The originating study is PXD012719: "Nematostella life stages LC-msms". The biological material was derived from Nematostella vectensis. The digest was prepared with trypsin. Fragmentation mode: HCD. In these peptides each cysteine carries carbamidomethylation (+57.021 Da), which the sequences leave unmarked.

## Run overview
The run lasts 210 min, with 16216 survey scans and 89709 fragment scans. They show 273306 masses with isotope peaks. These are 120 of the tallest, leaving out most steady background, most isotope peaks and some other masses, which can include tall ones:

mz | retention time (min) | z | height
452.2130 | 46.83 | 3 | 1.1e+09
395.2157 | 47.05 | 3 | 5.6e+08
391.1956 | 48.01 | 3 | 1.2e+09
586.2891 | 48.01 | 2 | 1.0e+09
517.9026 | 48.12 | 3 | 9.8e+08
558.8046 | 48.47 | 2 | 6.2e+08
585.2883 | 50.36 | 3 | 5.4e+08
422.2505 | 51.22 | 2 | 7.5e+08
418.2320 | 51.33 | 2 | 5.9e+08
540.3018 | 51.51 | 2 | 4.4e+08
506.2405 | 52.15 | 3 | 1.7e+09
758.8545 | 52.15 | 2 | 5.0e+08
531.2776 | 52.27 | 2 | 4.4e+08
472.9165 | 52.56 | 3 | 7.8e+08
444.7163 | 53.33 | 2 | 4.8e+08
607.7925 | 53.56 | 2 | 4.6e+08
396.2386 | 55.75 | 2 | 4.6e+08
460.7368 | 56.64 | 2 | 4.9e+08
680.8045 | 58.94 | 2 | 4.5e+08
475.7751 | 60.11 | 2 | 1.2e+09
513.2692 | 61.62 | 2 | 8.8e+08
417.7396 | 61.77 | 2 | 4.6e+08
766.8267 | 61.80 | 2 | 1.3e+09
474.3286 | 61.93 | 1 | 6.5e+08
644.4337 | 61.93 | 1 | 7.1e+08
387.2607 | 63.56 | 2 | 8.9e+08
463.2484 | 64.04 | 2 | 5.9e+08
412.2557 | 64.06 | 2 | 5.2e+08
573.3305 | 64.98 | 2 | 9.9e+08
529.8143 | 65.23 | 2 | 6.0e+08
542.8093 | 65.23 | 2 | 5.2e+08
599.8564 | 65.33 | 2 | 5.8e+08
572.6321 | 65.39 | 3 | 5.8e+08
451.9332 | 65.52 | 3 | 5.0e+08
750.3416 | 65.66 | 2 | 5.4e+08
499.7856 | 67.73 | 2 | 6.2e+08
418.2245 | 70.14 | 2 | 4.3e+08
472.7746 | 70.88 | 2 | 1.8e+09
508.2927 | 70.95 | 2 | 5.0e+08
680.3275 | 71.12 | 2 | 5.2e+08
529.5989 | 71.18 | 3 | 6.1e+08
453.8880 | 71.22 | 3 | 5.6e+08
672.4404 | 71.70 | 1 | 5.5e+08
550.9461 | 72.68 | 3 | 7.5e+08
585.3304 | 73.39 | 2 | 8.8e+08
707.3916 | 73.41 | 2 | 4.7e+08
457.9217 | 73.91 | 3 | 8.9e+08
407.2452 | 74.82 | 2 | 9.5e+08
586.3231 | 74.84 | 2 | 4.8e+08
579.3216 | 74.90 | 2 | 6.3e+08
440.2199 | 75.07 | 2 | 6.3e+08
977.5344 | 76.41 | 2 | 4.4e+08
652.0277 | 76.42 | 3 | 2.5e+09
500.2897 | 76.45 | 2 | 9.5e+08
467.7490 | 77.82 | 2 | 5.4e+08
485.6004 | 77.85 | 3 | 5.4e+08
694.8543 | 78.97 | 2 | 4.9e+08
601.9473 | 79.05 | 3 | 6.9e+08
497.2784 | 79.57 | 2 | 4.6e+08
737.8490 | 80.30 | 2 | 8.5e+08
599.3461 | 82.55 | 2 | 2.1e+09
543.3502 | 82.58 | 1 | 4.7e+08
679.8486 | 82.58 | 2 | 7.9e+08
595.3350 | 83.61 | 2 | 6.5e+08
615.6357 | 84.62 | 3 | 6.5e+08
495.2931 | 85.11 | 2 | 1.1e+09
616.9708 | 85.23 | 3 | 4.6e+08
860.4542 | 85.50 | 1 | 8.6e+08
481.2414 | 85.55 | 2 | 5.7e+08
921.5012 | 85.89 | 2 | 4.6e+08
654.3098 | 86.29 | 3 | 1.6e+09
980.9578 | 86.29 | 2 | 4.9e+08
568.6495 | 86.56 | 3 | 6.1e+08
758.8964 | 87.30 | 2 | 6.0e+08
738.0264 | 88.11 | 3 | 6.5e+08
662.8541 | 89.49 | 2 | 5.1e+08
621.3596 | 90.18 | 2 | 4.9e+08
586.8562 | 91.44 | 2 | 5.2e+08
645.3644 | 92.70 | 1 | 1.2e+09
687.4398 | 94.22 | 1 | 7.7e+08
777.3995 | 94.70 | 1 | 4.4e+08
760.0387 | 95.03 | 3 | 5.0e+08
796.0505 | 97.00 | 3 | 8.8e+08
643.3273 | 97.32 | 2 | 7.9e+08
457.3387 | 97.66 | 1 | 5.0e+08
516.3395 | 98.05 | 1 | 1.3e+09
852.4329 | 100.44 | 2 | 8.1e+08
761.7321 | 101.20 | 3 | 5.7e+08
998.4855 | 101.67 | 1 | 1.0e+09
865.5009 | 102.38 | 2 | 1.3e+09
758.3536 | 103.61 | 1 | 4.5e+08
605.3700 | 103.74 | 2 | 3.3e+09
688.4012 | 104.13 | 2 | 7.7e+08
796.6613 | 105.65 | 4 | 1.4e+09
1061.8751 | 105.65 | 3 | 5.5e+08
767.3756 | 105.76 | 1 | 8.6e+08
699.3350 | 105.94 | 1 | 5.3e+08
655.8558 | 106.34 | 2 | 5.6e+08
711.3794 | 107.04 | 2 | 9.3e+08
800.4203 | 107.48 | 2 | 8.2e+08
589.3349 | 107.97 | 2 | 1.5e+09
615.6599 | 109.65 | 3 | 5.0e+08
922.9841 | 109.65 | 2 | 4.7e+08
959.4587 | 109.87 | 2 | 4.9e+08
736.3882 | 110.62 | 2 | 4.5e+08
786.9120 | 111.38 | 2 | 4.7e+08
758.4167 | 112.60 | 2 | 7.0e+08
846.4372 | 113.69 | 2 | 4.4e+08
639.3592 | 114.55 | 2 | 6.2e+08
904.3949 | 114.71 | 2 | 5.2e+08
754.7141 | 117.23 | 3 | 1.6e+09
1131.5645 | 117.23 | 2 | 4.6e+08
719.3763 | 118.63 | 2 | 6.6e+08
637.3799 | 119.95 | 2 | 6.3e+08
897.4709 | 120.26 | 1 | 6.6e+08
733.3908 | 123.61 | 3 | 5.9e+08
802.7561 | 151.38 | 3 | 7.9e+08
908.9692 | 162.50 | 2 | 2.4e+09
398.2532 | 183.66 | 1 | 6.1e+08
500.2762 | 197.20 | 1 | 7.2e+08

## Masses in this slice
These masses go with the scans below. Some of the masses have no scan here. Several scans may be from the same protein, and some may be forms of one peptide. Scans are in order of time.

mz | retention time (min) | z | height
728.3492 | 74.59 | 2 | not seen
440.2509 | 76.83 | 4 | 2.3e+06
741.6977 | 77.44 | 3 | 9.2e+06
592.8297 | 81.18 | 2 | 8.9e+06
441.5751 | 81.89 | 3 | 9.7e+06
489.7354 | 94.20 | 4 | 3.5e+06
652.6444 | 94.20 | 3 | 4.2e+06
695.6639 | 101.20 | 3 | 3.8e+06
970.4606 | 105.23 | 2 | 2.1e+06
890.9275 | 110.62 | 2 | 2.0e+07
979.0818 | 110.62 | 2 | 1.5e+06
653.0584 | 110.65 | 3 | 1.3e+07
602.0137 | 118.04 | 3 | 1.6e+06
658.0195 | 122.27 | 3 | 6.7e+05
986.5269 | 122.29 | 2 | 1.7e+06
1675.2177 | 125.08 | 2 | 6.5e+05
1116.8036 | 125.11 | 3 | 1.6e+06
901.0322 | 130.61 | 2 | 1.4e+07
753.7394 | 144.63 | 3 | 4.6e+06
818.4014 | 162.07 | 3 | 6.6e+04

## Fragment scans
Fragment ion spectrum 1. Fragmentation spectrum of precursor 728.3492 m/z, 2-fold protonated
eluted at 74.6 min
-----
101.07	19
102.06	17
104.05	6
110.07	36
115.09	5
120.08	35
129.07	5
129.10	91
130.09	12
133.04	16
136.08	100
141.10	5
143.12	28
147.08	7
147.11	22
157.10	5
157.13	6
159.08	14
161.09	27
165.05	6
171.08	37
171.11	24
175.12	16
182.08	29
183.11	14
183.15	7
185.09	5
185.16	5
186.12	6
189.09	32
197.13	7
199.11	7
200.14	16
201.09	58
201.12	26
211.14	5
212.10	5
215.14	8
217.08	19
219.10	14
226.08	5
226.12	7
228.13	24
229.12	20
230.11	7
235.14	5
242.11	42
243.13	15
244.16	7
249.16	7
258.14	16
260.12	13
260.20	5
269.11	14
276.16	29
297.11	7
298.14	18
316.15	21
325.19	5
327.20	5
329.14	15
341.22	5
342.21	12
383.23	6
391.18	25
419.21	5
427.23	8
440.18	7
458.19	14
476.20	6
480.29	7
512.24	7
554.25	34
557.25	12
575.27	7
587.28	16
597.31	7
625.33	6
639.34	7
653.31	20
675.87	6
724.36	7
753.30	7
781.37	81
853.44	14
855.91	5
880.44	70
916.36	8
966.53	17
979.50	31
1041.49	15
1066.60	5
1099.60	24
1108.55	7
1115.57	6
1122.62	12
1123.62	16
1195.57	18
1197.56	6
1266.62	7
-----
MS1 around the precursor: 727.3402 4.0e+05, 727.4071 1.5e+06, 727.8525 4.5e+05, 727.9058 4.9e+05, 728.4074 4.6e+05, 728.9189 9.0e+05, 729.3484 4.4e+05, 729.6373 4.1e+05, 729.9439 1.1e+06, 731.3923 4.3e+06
Explained peaks:
- 147.11: y1+ +K
- 276.16: y2+ +E
- 391.18: y3+ +D
- 554.25: y4+ +Y
- 653.31: y5+ +V
- 724.36: y6+ +A
- 781.37: y7+ +G
- 880.44: y8+ +V
- 979.50: y9+ +V
- 1108.55: y10+ +E
- 1195.57: y11+ +S
- 1266.62: y12+ +A
- 189.09: b2+ +TS
- 260.12: b3+ +A
- 476.20: b5+ +SE
- 575.27: b6+ +V
- 129.10: y1-H2O+
- 130.09: y1-NH3+
- 258.14: y2-H2O+
- 171.08: b2-H2O+
- 242.11: b3-H2O+
- 329.14: b4-H2O+
- 458.19: b5-H2O+
- 557.25: b6-H2O+
- 161.09: a2+
- 101.07: int GA-CO
- 129.07: int GA
- 143.12: int AV-CO
- 157.10: int VG
- 159.08: int SA
- 171.11: int AV
- 201.12: int EV-CO
- 217.08: int SE
- 228.13: int VGA
- 229.12: int EV
- 298.14: int SEV-H2O
- 316.15: int SEV
- 327.20: int VVGA
- 102.06: imm. E
- 136.08: imm. Y
First choice: TSASEVVGAVYDEK at M+1, probability 90%
Protein: S1 motif domain-containing protein (NEMVEDRAFT_v1g244138, A7SBJ3)

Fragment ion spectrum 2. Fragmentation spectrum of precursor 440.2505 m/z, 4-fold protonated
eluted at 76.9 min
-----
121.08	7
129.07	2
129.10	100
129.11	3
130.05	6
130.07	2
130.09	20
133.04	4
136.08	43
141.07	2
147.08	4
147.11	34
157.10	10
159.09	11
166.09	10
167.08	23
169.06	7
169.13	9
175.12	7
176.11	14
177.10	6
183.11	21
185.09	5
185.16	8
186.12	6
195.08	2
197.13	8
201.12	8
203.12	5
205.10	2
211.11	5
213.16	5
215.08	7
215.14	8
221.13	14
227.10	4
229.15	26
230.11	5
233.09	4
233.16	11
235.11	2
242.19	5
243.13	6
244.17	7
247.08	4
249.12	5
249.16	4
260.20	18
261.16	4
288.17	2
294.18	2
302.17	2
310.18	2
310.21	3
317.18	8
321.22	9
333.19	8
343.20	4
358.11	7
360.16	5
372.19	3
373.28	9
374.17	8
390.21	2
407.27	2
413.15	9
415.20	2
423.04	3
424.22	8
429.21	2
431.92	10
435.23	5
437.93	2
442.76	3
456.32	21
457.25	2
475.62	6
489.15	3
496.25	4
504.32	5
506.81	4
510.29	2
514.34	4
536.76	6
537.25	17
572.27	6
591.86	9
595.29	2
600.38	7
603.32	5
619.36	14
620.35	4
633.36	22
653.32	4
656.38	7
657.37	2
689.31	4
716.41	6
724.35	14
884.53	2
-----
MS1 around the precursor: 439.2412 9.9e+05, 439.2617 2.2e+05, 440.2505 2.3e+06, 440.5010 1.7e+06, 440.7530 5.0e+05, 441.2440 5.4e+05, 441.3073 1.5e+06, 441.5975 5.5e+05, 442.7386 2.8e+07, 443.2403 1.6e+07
Explained peaks:
- 147.11: y1+ +K
- 260.20: y2+ +L
- 456.32: y4+ +PV
- 321.22: y6++ +GK
- 884.53: y9+ +GAD
- 442.76: y9++
- 506.81: y10++ +K
- 591.86: y12++ +GL
- 656.38: y13++ +E
- 437.93: y13+++
- 475.62: y14+++ +L
- 129.10: y1-H2O+
- 130.09: y1-NH3+
- 242.19: y2-H2O+
- 169.06: b2-H2O+
- 429.21: b4-H2O+
- 457.25: b9-H2O++
First choice: EGFLEGLKGADGKPVLK, probability 99%
Protein: N-acetyl-D-glucosamine kinase (NEMVEDRAFT_v1g204972, A7S0N7)

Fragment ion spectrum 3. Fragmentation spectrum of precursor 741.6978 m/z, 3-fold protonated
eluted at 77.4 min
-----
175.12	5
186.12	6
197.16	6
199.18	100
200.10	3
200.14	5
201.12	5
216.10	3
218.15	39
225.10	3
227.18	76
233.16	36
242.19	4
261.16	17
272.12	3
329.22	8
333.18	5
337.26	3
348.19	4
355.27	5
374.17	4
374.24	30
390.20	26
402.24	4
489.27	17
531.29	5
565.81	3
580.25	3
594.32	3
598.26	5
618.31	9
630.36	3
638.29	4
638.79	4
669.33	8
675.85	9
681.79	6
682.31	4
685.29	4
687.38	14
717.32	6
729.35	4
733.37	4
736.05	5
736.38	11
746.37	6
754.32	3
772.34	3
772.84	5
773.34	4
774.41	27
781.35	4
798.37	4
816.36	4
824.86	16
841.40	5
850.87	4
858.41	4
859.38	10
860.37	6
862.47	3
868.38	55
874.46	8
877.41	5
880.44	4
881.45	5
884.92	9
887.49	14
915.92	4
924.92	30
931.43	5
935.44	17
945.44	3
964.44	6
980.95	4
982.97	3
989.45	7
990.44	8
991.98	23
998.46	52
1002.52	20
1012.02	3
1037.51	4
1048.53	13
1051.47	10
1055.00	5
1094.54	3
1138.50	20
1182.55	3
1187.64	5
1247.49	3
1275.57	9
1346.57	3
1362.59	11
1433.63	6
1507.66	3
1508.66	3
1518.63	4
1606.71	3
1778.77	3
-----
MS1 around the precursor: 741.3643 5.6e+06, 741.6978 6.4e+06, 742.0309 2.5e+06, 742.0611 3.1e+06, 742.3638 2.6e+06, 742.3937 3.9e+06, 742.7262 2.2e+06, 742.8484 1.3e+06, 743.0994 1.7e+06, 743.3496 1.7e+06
Explained peaks: -
First choice: unidentified

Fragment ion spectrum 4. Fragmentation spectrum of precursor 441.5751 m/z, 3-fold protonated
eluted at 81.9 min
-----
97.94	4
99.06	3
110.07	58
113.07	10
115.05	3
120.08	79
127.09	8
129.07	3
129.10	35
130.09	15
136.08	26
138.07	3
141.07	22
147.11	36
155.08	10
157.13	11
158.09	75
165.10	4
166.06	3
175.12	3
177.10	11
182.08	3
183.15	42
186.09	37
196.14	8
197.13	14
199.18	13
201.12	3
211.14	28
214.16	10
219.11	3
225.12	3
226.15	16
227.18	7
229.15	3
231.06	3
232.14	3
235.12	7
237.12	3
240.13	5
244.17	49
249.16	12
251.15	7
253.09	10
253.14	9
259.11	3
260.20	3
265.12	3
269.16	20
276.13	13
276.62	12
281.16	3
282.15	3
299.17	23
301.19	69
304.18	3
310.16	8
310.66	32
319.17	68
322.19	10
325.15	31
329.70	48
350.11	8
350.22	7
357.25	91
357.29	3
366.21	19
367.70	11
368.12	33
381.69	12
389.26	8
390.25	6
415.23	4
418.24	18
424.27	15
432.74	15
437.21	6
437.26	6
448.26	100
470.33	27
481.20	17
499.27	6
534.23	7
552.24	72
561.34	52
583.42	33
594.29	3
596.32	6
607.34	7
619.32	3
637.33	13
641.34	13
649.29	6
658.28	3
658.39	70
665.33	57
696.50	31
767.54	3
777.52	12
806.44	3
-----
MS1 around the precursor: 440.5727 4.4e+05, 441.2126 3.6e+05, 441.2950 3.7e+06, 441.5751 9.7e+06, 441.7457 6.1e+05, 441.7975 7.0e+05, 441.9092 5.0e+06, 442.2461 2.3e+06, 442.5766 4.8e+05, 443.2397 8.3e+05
Explained peaks:
- 147.11: y1+ +K
- 244.17: y2+ +P
- 301.19: y3+ +G
- 448.26: y4+ +F
- 561.34: y5+ +L
- 658.39: y6+ +P
- 329.70: y6++
- 322.19: b3+ +ALH
- 219.11: b4++ +D
- 552.24: b5+ +D
- 276.62: b5++
- 665.33: b6+ +L
- 381.69: b7++ +P
- 129.10: y1-H2O+
- 130.09: y1-NH3+
- 226.15: y2-H2O+
- 304.18: b3-H2O+
- 534.23: b5-H2O+
- 157.13: a2+
- 637.33: a6+
- 127.09: int GP-CO
- 155.08: int GP
- 183.15: int LP-CO
- 211.14: int LP
- 231.06: int DD
- 251.15: int LH
- 253.09: int HD
- 368.12: int HDD
- 481.20: int LHDD
- 110.07: imm. H
- 120.08: imm. F
First choice: ALHDDLPLFGPK, probability 99%
Protein: Calponin-homology (CH) domain-containing protein (NEMVEDRAFT_v1g200103, A7RPE4)

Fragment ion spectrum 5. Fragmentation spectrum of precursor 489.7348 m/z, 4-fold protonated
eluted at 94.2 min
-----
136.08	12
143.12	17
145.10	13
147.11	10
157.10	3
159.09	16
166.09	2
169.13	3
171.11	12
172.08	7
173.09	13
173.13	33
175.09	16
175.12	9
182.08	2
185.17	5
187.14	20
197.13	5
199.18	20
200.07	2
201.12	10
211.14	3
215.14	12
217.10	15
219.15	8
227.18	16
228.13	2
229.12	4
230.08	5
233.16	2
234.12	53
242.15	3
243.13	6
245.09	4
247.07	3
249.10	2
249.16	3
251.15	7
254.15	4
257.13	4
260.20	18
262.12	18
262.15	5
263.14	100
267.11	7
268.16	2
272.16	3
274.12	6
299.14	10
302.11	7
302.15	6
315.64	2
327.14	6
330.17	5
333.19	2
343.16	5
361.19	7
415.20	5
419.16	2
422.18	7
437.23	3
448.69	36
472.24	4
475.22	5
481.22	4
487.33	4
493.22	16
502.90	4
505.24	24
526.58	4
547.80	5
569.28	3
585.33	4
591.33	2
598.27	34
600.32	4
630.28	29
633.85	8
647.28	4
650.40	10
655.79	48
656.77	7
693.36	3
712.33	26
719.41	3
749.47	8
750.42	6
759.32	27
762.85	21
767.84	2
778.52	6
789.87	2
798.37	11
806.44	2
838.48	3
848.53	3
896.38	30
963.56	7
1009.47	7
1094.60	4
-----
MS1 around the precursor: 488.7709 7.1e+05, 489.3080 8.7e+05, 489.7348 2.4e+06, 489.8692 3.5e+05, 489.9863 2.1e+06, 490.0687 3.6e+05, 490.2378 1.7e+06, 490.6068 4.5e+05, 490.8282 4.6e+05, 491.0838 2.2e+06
Explained peaks:
- 175.12: y1+ +R
- 262.15: y2+ +S
- 422.18: y3+ +C
- 493.22: y4+ +A
- 630.28: y5+ +H
- 315.64: y5++
- 759.32: y6+ +E
- 896.38: y7+ +H
- 448.69: y7++
- 1009.47: y8+ +L
- 505.24: y8++
- 598.27: y9++ +W
- 655.79: y10++ +D
- 712.33: y11++ +L
- 475.22: y11+++
- 762.85: y12++ +T
- 798.37: y13++ +A
- 262.12: b2+ +NF
- 361.19: b3+ +V
- 647.28: y10-NH3++
- 245.09: b2-NH3+
- 415.20: b4-NH3+
- 234.12: a2+
- 333.19: a3+
- 143.12: int VA-CO
- 145.10: int AT-CO
- 171.11: int VA
- 173.09: int AT
- 187.14: int TL-CO
- 197.13: int TL-H2O
- 201.12: int LD-CO
- 215.14: int TL
- 229.12: int LD
- 249.10: int HE-H2O
- 251.15: int LH
- 254.15: int VAT-H2O
- 267.11: int HE
- 272.16: int VAT
- 274.12: int DW-CO
- 302.11: int DW
- 330.17: int TLD
- 437.23: int WLH
- 159.09: imm. W
First choice: NFVATLDWLHEHACSR, probability 99%
Protein: leucine--tRNA ligase (NEMVEDRAFT_v1g107058, A7S766)

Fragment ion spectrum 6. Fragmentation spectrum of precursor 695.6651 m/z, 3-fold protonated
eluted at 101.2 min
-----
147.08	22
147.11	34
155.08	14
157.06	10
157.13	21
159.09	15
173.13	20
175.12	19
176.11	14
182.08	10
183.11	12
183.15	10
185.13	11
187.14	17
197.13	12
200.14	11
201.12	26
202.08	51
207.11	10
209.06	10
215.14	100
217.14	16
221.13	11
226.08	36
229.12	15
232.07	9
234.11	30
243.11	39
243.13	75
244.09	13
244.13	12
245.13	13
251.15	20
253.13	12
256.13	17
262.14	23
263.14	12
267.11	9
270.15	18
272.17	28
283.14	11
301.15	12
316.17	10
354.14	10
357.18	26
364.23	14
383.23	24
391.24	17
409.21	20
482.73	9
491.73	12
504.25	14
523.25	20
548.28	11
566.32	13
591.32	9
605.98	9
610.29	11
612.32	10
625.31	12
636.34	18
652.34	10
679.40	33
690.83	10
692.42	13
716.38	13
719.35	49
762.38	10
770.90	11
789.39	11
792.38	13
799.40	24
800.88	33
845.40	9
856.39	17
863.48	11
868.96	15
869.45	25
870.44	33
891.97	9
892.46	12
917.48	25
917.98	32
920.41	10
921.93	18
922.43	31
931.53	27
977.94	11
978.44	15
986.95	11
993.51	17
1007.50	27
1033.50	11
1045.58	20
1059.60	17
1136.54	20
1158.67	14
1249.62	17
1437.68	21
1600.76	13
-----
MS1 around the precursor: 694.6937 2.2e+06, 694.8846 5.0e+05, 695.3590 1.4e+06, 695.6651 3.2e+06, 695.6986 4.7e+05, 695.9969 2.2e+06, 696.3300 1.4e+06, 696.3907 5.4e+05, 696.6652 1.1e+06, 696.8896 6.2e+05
Explained peaks:
- 147.11: y1+ +K
- 262.14: y2+ +D
- 409.21: y3+ +F
- 523.25: y4+ +N
- 636.34: y5+ +L
- 799.40: y6+ +Y
- 870.44: y7+ +A
- 1007.50: y8+ +H
- 504.25: y8++
- 1136.54: y9+ +E
- 1249.62: y10+ +L
- 625.31: y10++
- 690.83: y11++ +M
- 1437.68: y12+ +G
- 719.35: y12++
- 1600.76: y13+ +Y
- 800.88: y13++
- 921.93: y15++ +NQ
- 243.13: b2+ +IE
- 357.18: b3+ +N
- 856.39: y14-NH3++
- 977.94: y16-NH3++
- 215.14: a2+
- 922.43: y15++ isotope
- 978.44: y16-NH3++ isotope
First choice: IENQYGMLEHAYLNFDK, probability 99%
Protein: N-acetyl-D-glucosamine kinase (NEMVEDRAFT_v1g204972, A7S0N7)

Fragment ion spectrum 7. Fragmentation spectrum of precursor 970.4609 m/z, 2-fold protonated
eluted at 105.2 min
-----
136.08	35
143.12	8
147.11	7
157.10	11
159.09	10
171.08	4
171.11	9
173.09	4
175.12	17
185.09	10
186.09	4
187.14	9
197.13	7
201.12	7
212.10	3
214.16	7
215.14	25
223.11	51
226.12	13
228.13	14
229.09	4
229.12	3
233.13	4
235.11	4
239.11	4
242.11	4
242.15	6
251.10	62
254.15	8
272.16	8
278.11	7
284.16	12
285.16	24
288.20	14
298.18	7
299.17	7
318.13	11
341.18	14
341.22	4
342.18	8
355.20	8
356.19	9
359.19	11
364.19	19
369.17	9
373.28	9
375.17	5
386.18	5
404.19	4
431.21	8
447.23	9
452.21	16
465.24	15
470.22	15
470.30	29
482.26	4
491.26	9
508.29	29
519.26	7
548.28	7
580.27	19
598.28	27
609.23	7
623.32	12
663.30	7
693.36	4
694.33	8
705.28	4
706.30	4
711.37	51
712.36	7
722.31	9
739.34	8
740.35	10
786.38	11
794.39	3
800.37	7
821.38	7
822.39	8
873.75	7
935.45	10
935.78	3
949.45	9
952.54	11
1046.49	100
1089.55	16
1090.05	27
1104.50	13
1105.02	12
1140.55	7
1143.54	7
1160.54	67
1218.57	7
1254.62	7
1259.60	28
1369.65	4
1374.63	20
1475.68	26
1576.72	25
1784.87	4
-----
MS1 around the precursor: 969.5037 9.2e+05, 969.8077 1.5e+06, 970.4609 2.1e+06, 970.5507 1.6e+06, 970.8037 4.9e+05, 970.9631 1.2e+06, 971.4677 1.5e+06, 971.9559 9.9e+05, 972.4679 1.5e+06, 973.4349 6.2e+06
Explained peaks:
- 175.12: y1+ +R
- 508.29: y4+ +SFV
- 623.32: y5+ +D
- 786.38: y6+ +Y
- 949.45: y7+ +Y
- 1046.49: y8+ +P
- 1160.54: y9+ +N
- 1259.60: y10+ +V
- 1374.63: y11+ +D
- 1475.68: y12+ +T
- 1576.72: y13+ +T
- 251.10: b2+ +SY
- 364.19: b3+ +I
- 465.24: b4+ +T
- 491.26: y4-NH3+
- 447.23: b4-H2O+
- 548.28: b5-H2O+
- 663.30: b6-H2O+
- 223.11: a2+
- 187.14: int IT-CO
- 197.13: int IT-H2O
- 212.10: int NP
- 215.14: int IT
- 235.11: int SF
- 318.13: int TTD
- 375.17: int NPY
- 431.21: int ITTD
- 136.08: imm. Y
First choice: SYITTDVNPYYDSFVR, probability 99%
Protein: leucine--tRNA ligase (NEMVEDRAFT_v1g107058, A7S766)

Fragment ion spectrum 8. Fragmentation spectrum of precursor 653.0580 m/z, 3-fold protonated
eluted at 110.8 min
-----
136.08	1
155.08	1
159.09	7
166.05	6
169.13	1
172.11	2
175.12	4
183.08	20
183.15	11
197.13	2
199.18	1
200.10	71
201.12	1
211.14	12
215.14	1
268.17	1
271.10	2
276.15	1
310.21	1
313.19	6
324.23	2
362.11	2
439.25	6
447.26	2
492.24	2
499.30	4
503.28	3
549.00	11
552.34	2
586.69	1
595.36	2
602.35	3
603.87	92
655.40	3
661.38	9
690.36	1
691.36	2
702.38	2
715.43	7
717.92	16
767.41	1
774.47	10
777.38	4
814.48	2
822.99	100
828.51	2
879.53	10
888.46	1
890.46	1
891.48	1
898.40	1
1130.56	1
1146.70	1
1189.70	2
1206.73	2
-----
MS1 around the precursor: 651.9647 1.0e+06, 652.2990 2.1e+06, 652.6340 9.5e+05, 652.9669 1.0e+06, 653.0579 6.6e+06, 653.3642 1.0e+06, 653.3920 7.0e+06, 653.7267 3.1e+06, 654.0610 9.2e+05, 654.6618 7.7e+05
Explained peaks:
- 175.12: y1+ +R
- 499.30: y5+
- 655.40: y6+ +R
- 1206.73: y11+
- 603.87: y11++
- 661.38: y12++ +D
- 717.92: y13++ +I
- 774.47: y14++ +L
- 822.99: y15++ +P
- 549.00: y15+++
- 879.53: y16++ +I
- 586.69: y16+++
- 200.10: b2+ +AQ
- 313.19: b3+ +I
- 767.41: y7-NH3+
- 1189.70: y11-NH3+
- 595.36: y11-NH3++
- 814.48: y15-NH3++
- 183.08: b2-NH3+
- 172.11: a2+
- 155.08: int PG
- 169.13: int PV-CO
- 183.15: int IP-CO
- 197.13: int PV
- 211.14: int IP
- 310.21: int PVL
- 324.23: int IPL
- 439.25: int PLID
- 552.34: int PVLLE
First choice: AQIPLIDPVLLERPGGLR, probability 99%
Protein: N-acetyl-D-glucosamine kinase (NEMVEDRAFT_v1g204972, A7S0N7)

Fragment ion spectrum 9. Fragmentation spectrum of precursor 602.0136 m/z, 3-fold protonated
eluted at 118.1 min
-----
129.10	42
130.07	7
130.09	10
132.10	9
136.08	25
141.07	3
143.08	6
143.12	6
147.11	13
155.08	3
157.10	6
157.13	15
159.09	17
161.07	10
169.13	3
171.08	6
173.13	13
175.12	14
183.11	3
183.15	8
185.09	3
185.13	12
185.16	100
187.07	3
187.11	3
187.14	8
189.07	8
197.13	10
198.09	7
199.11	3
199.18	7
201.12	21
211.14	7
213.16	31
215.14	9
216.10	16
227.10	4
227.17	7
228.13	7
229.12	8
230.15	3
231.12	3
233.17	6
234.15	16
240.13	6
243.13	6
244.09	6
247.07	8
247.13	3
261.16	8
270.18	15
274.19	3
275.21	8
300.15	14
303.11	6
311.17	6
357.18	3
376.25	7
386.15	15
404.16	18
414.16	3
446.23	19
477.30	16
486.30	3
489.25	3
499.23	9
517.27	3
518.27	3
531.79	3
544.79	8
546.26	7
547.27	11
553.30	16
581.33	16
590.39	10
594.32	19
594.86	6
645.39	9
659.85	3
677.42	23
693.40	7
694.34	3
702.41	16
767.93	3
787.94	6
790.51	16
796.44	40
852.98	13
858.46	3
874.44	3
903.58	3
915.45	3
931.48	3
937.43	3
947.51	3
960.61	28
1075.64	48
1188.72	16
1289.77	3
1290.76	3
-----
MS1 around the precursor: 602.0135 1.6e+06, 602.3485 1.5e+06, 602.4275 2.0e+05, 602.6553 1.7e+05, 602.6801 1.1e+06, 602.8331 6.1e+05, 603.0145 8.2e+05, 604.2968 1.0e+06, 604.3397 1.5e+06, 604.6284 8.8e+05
Explained peaks:
- 147.11: y1+ +K
- 275.21: y2+ +K
- 376.25: y3+ +T
- 477.30: y4+ +T
- 590.39: y5+ +L
- 677.42: y6+ +S
- 790.51: y7+ +L
- 960.61: y9+ +GL
- 1075.64: y10+ +D
- 1188.72: y11+ +I
- 594.86: y11++
- 1289.77: y12+ +T
- 645.39: y12++
- 702.41: y13++ +N
- 767.93: y14++ +M
- 796.44: y15++ +G
- 852.98: y16++ +L
- 213.16: b2+ +VL
- 270.18: b3+ +G
- 129.10: y1-H2O+
- 130.09: y1-NH3+
- 230.15: y4-H2O++
- 693.40: y13-H2O++
- 787.94: y15-NH3++
- 185.16: a2+
- 161.07: int GM-CO
- 173.13: int LS-CO
- 183.11: int LS-H2O
- 187.14: int TI-CO
- 189.07: int GM
- 197.13: int TI-H2O
- 198.09: int NT-H2O
- 199.18: int LL-CO
- 201.12: int LS
- 215.14: int TI
- 216.10: int NT
- 227.17: int LL
- 229.12: int ID
- 303.11: int GMN
- 404.16: int GMNT
First choice: VLGMNTIDGLLSLTTKK, probability 99%
Protein: S1 motif domain-containing protein (NEMVEDRAFT_v1g244138, A7SBJ3)

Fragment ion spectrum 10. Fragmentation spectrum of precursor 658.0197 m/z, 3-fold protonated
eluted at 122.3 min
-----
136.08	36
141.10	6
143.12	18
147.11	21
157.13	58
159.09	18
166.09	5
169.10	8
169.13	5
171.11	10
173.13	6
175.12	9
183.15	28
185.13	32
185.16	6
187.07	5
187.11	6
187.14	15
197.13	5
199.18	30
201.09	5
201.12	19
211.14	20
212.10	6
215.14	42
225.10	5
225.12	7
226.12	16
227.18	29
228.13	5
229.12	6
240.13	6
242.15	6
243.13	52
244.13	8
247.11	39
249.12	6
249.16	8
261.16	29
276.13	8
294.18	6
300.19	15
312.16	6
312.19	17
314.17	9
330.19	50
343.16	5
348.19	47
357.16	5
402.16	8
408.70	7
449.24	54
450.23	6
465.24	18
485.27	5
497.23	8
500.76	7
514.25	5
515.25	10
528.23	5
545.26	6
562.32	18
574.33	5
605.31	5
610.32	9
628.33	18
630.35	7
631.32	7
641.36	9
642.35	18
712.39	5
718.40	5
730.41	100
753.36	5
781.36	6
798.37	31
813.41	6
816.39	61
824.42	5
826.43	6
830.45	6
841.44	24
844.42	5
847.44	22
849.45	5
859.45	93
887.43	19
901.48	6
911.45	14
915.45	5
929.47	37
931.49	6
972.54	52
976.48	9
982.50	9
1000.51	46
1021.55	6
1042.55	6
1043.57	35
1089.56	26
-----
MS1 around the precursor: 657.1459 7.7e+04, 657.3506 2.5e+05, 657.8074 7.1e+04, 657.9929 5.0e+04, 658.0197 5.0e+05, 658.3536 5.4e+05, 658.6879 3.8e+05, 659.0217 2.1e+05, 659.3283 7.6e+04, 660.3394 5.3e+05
Explained peaks:
- 147.11: y1+ +K
- 261.16: y2+ +N
- 348.19: y3+ +S
- 449.24: y4+ +T
- 225.12: y4++
- 562.32: y5+ +L
- 330.19: y6++ +P
- 730.41: y7+ +A
- 859.45: y8+ +E
- 972.54: y9+ +L
- 1043.57: y10+ +A
- 215.14: b2+ +LT
- 515.25: b5+ +GQD
- 628.33: b6+ +I
- 816.39: b8+ +MG
- 929.47: b9+ +I
- 1000.51: b10+ +A
- 244.13: y2-NH3+
- 166.09: y3-NH3++
- 641.36: y6-H2O+
- 642.35: y6-NH3+
- 712.39: y7-H2O+
- 841.44: y8-H2O+
- 197.13: b2-H2O+
- 497.23: b5-H2O+
- 610.32: b6-H2O+
- 798.37: b8-H2O+
- 982.50: b10-H2O+
- 187.14: a2+
- 901.48: a9+
- 141.10: int AP-CO
- 143.12: int GI-CO
- 157.13: int IA-CO
- 169.10: int AP
- 171.11: int GI
- 183.15: int PL-CO
- 185.13: int IA
- 201.09: int EA
- 201.12: int DI-CO
- 211.14: int PL
- 229.12: int DI
- 242.15: int GIA
- 243.13: int LE
- 294.18: int PLT-H2O
- 312.19: int PLT
- 314.17: int ALE
- 402.16: int TGQD
First choice: LTGQDIMGIALEAPLTSNK, probability 99%
Protein: leucine--tRNA ligase (NEMVEDRAFT_v1g107058, A7S766)

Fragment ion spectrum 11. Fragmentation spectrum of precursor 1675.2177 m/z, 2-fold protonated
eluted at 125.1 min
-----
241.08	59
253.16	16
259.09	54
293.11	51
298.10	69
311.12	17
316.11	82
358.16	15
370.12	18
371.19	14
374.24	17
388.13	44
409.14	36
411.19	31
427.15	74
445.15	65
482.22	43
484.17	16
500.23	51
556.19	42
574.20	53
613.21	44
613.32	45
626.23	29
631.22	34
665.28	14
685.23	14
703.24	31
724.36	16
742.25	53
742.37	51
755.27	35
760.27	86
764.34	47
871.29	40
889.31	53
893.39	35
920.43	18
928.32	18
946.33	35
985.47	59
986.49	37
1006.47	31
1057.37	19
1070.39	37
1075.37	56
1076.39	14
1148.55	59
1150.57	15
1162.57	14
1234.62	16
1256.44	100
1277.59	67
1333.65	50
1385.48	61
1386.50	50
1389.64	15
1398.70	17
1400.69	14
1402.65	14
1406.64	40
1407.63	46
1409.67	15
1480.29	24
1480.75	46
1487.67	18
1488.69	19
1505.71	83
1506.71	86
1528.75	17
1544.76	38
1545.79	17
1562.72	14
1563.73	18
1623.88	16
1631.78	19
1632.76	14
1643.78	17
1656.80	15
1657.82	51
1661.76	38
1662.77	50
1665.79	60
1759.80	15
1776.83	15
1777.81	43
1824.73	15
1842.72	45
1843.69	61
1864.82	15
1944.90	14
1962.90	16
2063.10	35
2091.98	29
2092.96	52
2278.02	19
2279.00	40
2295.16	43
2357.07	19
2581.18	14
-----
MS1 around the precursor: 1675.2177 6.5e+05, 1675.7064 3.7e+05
Explained peaks:
- 311.12: y2+ +EY
- 626.23: y5+ +EGE
- 755.27: y6+ +E
- 1070.39: y9+ +GEE
- 1256.44: y11+ +GE
- 1385.48: y12+ +E
- 1842.72: y17+
- 358.16: b3+ +EDL
- 500.23: b5+ +AA
- 613.32: b6+ +L
- 742.37: b7+ +E
- 985.47: b9+ +KD
- 1148.55: b10+ +Y
- 1277.59: b11+ +E
- 1406.64: b12+ +E
- 1505.71: b13+ +V
- 1562.72: b14+ +G
- 1661.76: b15+ +V
- 1776.83: b16+ +D
- 1962.90: b18+ +SV
- 2091.98: b19+ +E
- 2278.02: b21+ +GE
- 293.11: y2-H2O+
- 1824.73: y17-H2O+
- 411.19: b4-H2O+
- 482.22: b5-H2O+
- 724.36: b7-H2O+
- 1487.67: b13-H2O+
- 1488.69: b13-NH3+
- 1643.78: b15-H2O+
- 1759.80: b16-NH3+
- 1944.90: b18-H2O+
- 298.10: int EGE-H2O
- 316.11: int EGE
- 370.12: int EEE-H2O
- 371.19: int DLAA
- 388.13: int EEE
- 445.15: int EGEE
- 1506.71: b13+ isotope
- 1563.73: b14+ isotope
- 1662.77: b15+ isotope
- 2279.00: b21+ isotope
First choice: EDLAALEKDYEEVGVDSVEGEGEEEEGEEY at M+2, probability 90%
Protein: Tubulin alpha chain (NEMVEDRAFT_v1g182198, A7RUT0)

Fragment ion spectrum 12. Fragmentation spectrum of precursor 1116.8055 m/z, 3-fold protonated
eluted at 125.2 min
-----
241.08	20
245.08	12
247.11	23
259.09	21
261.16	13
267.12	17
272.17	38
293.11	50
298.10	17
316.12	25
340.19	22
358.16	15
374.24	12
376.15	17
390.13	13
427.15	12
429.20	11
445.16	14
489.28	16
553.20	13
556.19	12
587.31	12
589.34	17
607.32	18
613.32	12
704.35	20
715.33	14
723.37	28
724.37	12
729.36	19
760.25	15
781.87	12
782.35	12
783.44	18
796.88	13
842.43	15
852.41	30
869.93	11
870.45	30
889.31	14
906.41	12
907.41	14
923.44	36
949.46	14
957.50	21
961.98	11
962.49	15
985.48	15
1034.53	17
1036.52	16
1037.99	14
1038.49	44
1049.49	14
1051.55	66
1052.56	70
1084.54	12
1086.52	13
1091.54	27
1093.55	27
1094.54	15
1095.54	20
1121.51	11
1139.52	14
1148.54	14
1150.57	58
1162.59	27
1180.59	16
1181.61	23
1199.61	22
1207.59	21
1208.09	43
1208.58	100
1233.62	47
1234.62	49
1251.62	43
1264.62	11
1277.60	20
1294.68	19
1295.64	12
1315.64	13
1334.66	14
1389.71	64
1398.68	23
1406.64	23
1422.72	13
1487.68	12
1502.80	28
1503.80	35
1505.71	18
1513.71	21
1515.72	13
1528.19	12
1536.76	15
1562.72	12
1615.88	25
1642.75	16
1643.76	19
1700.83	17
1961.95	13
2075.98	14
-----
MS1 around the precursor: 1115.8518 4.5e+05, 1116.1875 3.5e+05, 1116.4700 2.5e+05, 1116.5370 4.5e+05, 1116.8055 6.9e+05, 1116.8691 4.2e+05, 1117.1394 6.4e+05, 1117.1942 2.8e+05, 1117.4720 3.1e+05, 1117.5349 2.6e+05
Explained peaks:
- 245.08: b2+ +ED
- 358.16: b3+ +L
- 429.20: b4+ +A
- 613.32: b6+ +AL
- 870.45: b8+ +EK
- 985.48: b9+ +D
- 1148.54: b10+ +Y
- 1277.60: b11+ +E
- 1406.64: b12+ +E
- 1505.71: b13+ +V
- 1562.72: b14+ +G
- 781.87: b14++
- 1139.52: b21++
- 293.11: y2-H2O+
- 724.37: b7-H2O+
- 1487.68: b13-H2O+
- 1643.76: b15-H2O+
- 1037.99: b19-NH3++
- 1038.49: b19-NH3++ isotope
First choice: EDLAALEKDYEEVGVDSVEGEGEEEEGEEY at M+1, probability 90%
Protein: Tubulin alpha chain (NEMVEDRAFT_v1g182198, A7RUT0)

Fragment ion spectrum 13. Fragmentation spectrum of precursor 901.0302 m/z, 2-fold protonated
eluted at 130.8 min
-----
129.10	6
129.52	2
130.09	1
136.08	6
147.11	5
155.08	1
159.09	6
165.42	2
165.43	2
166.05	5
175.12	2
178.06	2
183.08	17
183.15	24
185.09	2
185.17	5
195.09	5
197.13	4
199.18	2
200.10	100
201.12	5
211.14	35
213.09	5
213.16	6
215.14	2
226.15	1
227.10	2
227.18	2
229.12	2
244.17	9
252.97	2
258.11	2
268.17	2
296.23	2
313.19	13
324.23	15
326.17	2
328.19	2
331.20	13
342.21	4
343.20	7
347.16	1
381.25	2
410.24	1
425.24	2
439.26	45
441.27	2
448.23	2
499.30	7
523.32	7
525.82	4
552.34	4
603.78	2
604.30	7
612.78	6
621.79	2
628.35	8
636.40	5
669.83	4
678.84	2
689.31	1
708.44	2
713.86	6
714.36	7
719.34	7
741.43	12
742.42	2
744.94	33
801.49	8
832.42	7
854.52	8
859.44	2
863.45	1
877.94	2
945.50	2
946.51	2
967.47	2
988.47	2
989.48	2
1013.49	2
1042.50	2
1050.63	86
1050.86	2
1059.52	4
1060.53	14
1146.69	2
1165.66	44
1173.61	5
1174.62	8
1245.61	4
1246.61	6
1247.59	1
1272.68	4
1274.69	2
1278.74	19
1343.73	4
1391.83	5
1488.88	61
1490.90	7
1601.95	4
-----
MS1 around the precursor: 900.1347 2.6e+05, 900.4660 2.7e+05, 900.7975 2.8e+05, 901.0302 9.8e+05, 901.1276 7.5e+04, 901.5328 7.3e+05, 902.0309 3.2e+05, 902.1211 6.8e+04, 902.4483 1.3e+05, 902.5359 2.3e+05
Compared with scan 8, the neutral mass is about 156.11 Da lighter. Recurring here: scan 8's b2+ and b3+. Moved by the same mass, divided by the ion's charge: that scan's y5+ to 343.20 (y4+ here), y6+ to 499.30 (y5+ here), y11+ to 1050.63 (y10+ here), y11++ to 525.82 (y10++ here), y15++ to 744.94 (y14++ here).
Explained peaks:
- 343.20: y4+
- 499.30: y5+ +R
- 628.35: y6+ +E
- 741.43: y7+ +L
- 854.52: y8+ +L
- 1050.63: y10+ +PV
- 525.82: y10++
- 1165.66: y11+ +D
- 1278.74: y12+ +I
- 1391.83: y13+ +L
- 1488.88: y14+ +P
- 744.94: y14++
- 1601.95: y15+ +I
- 801.49: y15++
- 200.10: b2+ +AQ
- 313.19: b3+ +I
- 410.24: b4+ +P
- 523.32: b5+ +L
- 636.40: b6+ +I
- 183.08: b2-NH3+
- 155.08: int PG
- 183.15: int IP-CO
- 185.09: int DP-CO
- 185.17: int VL-CO
- 197.13: int PV
- 199.18: int LI-CO
- 201.12: int ID-CO
- 211.14: int IP
- 213.09: int DP
- 213.16: int VL
- 227.18: int LI
- 229.12: int ID
- 324.23: int IPL
- 326.17: int IDP
- 342.21: int LID
- 425.24: int IDPV
- 439.26: int PLID
- 552.34: int PVLLE
- 708.44: int PVLLER
First choice: AQIPLIDPVLLERPGGL, probability 99%
Protein: N-acetyl-D-glucosamine kinase (NEMVEDRAFT_v1g204972, A7S0N7)

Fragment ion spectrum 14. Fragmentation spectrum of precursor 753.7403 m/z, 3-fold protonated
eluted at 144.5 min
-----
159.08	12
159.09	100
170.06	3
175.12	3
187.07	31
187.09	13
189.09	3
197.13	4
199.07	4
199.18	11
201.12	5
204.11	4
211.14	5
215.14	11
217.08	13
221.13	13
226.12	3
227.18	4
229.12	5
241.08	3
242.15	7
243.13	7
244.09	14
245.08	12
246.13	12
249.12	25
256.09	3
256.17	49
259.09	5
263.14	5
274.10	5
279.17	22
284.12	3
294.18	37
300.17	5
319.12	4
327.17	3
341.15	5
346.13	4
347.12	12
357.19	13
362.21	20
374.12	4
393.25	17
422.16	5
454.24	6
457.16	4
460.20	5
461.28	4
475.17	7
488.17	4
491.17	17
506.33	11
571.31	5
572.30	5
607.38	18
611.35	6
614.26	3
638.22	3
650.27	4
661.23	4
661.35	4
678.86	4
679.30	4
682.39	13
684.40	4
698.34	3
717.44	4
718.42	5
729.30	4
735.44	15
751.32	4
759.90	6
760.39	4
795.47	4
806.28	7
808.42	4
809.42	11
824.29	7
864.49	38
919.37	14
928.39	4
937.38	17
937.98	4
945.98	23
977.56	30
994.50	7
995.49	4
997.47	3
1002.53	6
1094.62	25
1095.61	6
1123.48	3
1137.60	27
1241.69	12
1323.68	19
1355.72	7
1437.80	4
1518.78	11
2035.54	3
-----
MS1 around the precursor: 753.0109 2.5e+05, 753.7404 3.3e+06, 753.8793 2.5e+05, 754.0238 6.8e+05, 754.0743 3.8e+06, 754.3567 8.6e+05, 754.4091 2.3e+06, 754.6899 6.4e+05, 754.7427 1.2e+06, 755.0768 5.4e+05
Explained peaks: -
First choice: none found

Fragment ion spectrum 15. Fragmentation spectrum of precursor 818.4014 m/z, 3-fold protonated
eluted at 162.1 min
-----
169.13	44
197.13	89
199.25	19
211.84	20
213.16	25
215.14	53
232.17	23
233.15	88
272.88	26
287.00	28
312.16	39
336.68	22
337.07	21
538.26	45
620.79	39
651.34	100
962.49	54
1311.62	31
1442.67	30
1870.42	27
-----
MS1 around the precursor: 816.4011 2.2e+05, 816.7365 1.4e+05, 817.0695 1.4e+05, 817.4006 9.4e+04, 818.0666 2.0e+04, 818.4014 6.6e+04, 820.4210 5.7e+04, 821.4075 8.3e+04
Explained peaks:
- 233.15: y2+ +TL
- 538.26: b5+
- 651.34: b6+ +L
- 962.49: b9+ +PVD
- 620.79: b11++ +YD
- 1311.62: b12+ +A
- 215.14: y2-H2O+
- 169.13: int PV-CO
- 197.13: int PV
- 213.16: int VL
- 312.16: int PVD
First choice: VSDHVLPVDYDAMVETLFTSTL at M+1, probability 90%
Protein: N-acetyl-D-glucosamine kinase (NEMVEDRAFT_v1g204972, A7S0N7)

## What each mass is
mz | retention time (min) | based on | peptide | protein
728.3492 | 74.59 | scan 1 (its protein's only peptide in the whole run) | TSASEVVGAVYDEK at M+1 | S1 motif domain-containing protein (A7SBJ3) (rests on one peptide)
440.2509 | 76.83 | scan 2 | EGFLEGLKGADGKPVLK | N-acetyl-D-glucosamine kinase (A7S0N7)
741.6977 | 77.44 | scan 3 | unknown | -
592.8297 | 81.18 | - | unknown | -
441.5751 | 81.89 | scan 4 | ALHDDLPLFGPK | Calponin-homology (CH) domain-containing protein (A7RPE4)
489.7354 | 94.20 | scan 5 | NFVATLDWLHEHACSR | leucine--tRNA ligase (A7S766)
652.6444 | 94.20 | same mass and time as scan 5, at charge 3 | NFVATLDWLHEHACSR | leucine--tRNA ligase (A7S766)
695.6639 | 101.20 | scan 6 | IENQYGMLEHAYLNFDK | N-acetyl-D-glucosamine kinase (A7S0N7)
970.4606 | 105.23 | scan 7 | SYITTDVNPYYDSFVR | leucine--tRNA ligase (A7S766)
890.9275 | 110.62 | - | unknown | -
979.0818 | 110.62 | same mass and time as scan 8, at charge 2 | AQIPLIDPVLLERPGGLR | N-acetyl-D-glucosamine kinase (A7S0N7)
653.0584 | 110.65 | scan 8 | AQIPLIDPVLLERPGGLR | N-acetyl-D-glucosamine kinase (A7S0N7)
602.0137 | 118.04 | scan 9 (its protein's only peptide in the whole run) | VLGMNTIDGLLSLTTKK | S1 motif domain-containing protein (A7SBJ3) (rests on one peptide)
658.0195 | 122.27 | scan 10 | LTGQDIMGIALEAPLTSNK | leucine--tRNA ligase (A7S766)
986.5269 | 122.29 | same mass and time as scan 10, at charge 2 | LTGQDIMGIALEAPLTSNK | leucine--tRNA ligase (A7S766)
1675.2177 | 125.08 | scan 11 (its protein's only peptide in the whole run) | EDLAALEKDYEEVGVDSVEGEGEEEEGEEY at M+2 | Tubulin alpha chain (A7RUT0) (rests on one peptide)
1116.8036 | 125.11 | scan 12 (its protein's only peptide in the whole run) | EDLAALEKDYEEVGVDSVEGEGEEEEGEEY at M+1 | Tubulin alpha chain (A7RUT0) (rests on one peptide)
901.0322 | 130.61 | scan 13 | AQIPLIDPVLLERPGGL | N-acetyl-D-glucosamine kinase (A7S0N7)
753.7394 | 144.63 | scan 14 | unknown | -
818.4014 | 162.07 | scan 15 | VSDHVLPVDYDAMVETLFTSTL at M+1 | N-acetyl-D-glucosamine kinase (A7S0N7)

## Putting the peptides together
- Scans 1 and 9: 2 peptides of S1 motif domain-containing protein (NEMVEDRAFT_v1g244138, A7SBJ3). These scans cover residues 445-461 and 1044-1057 of its 1771 residues.
- Scans 2, 6, 8, 13 and 15: 5 peptides of N-acetyl-D-glucosamine kinase (NEMVEDRAFT_v1g204972, A7S0N7). These scans cover residues 199-215, 254-271, 287-303 and 325-346 of its 346 residues.
- Scans 5, 7 and 10: 3 peptides of leucine--tRNA ligase (NEMVEDRAFT_v1g107058, A7S766). These scans cover residues 62-77, 225-243 and 433-448 of its 529 residues.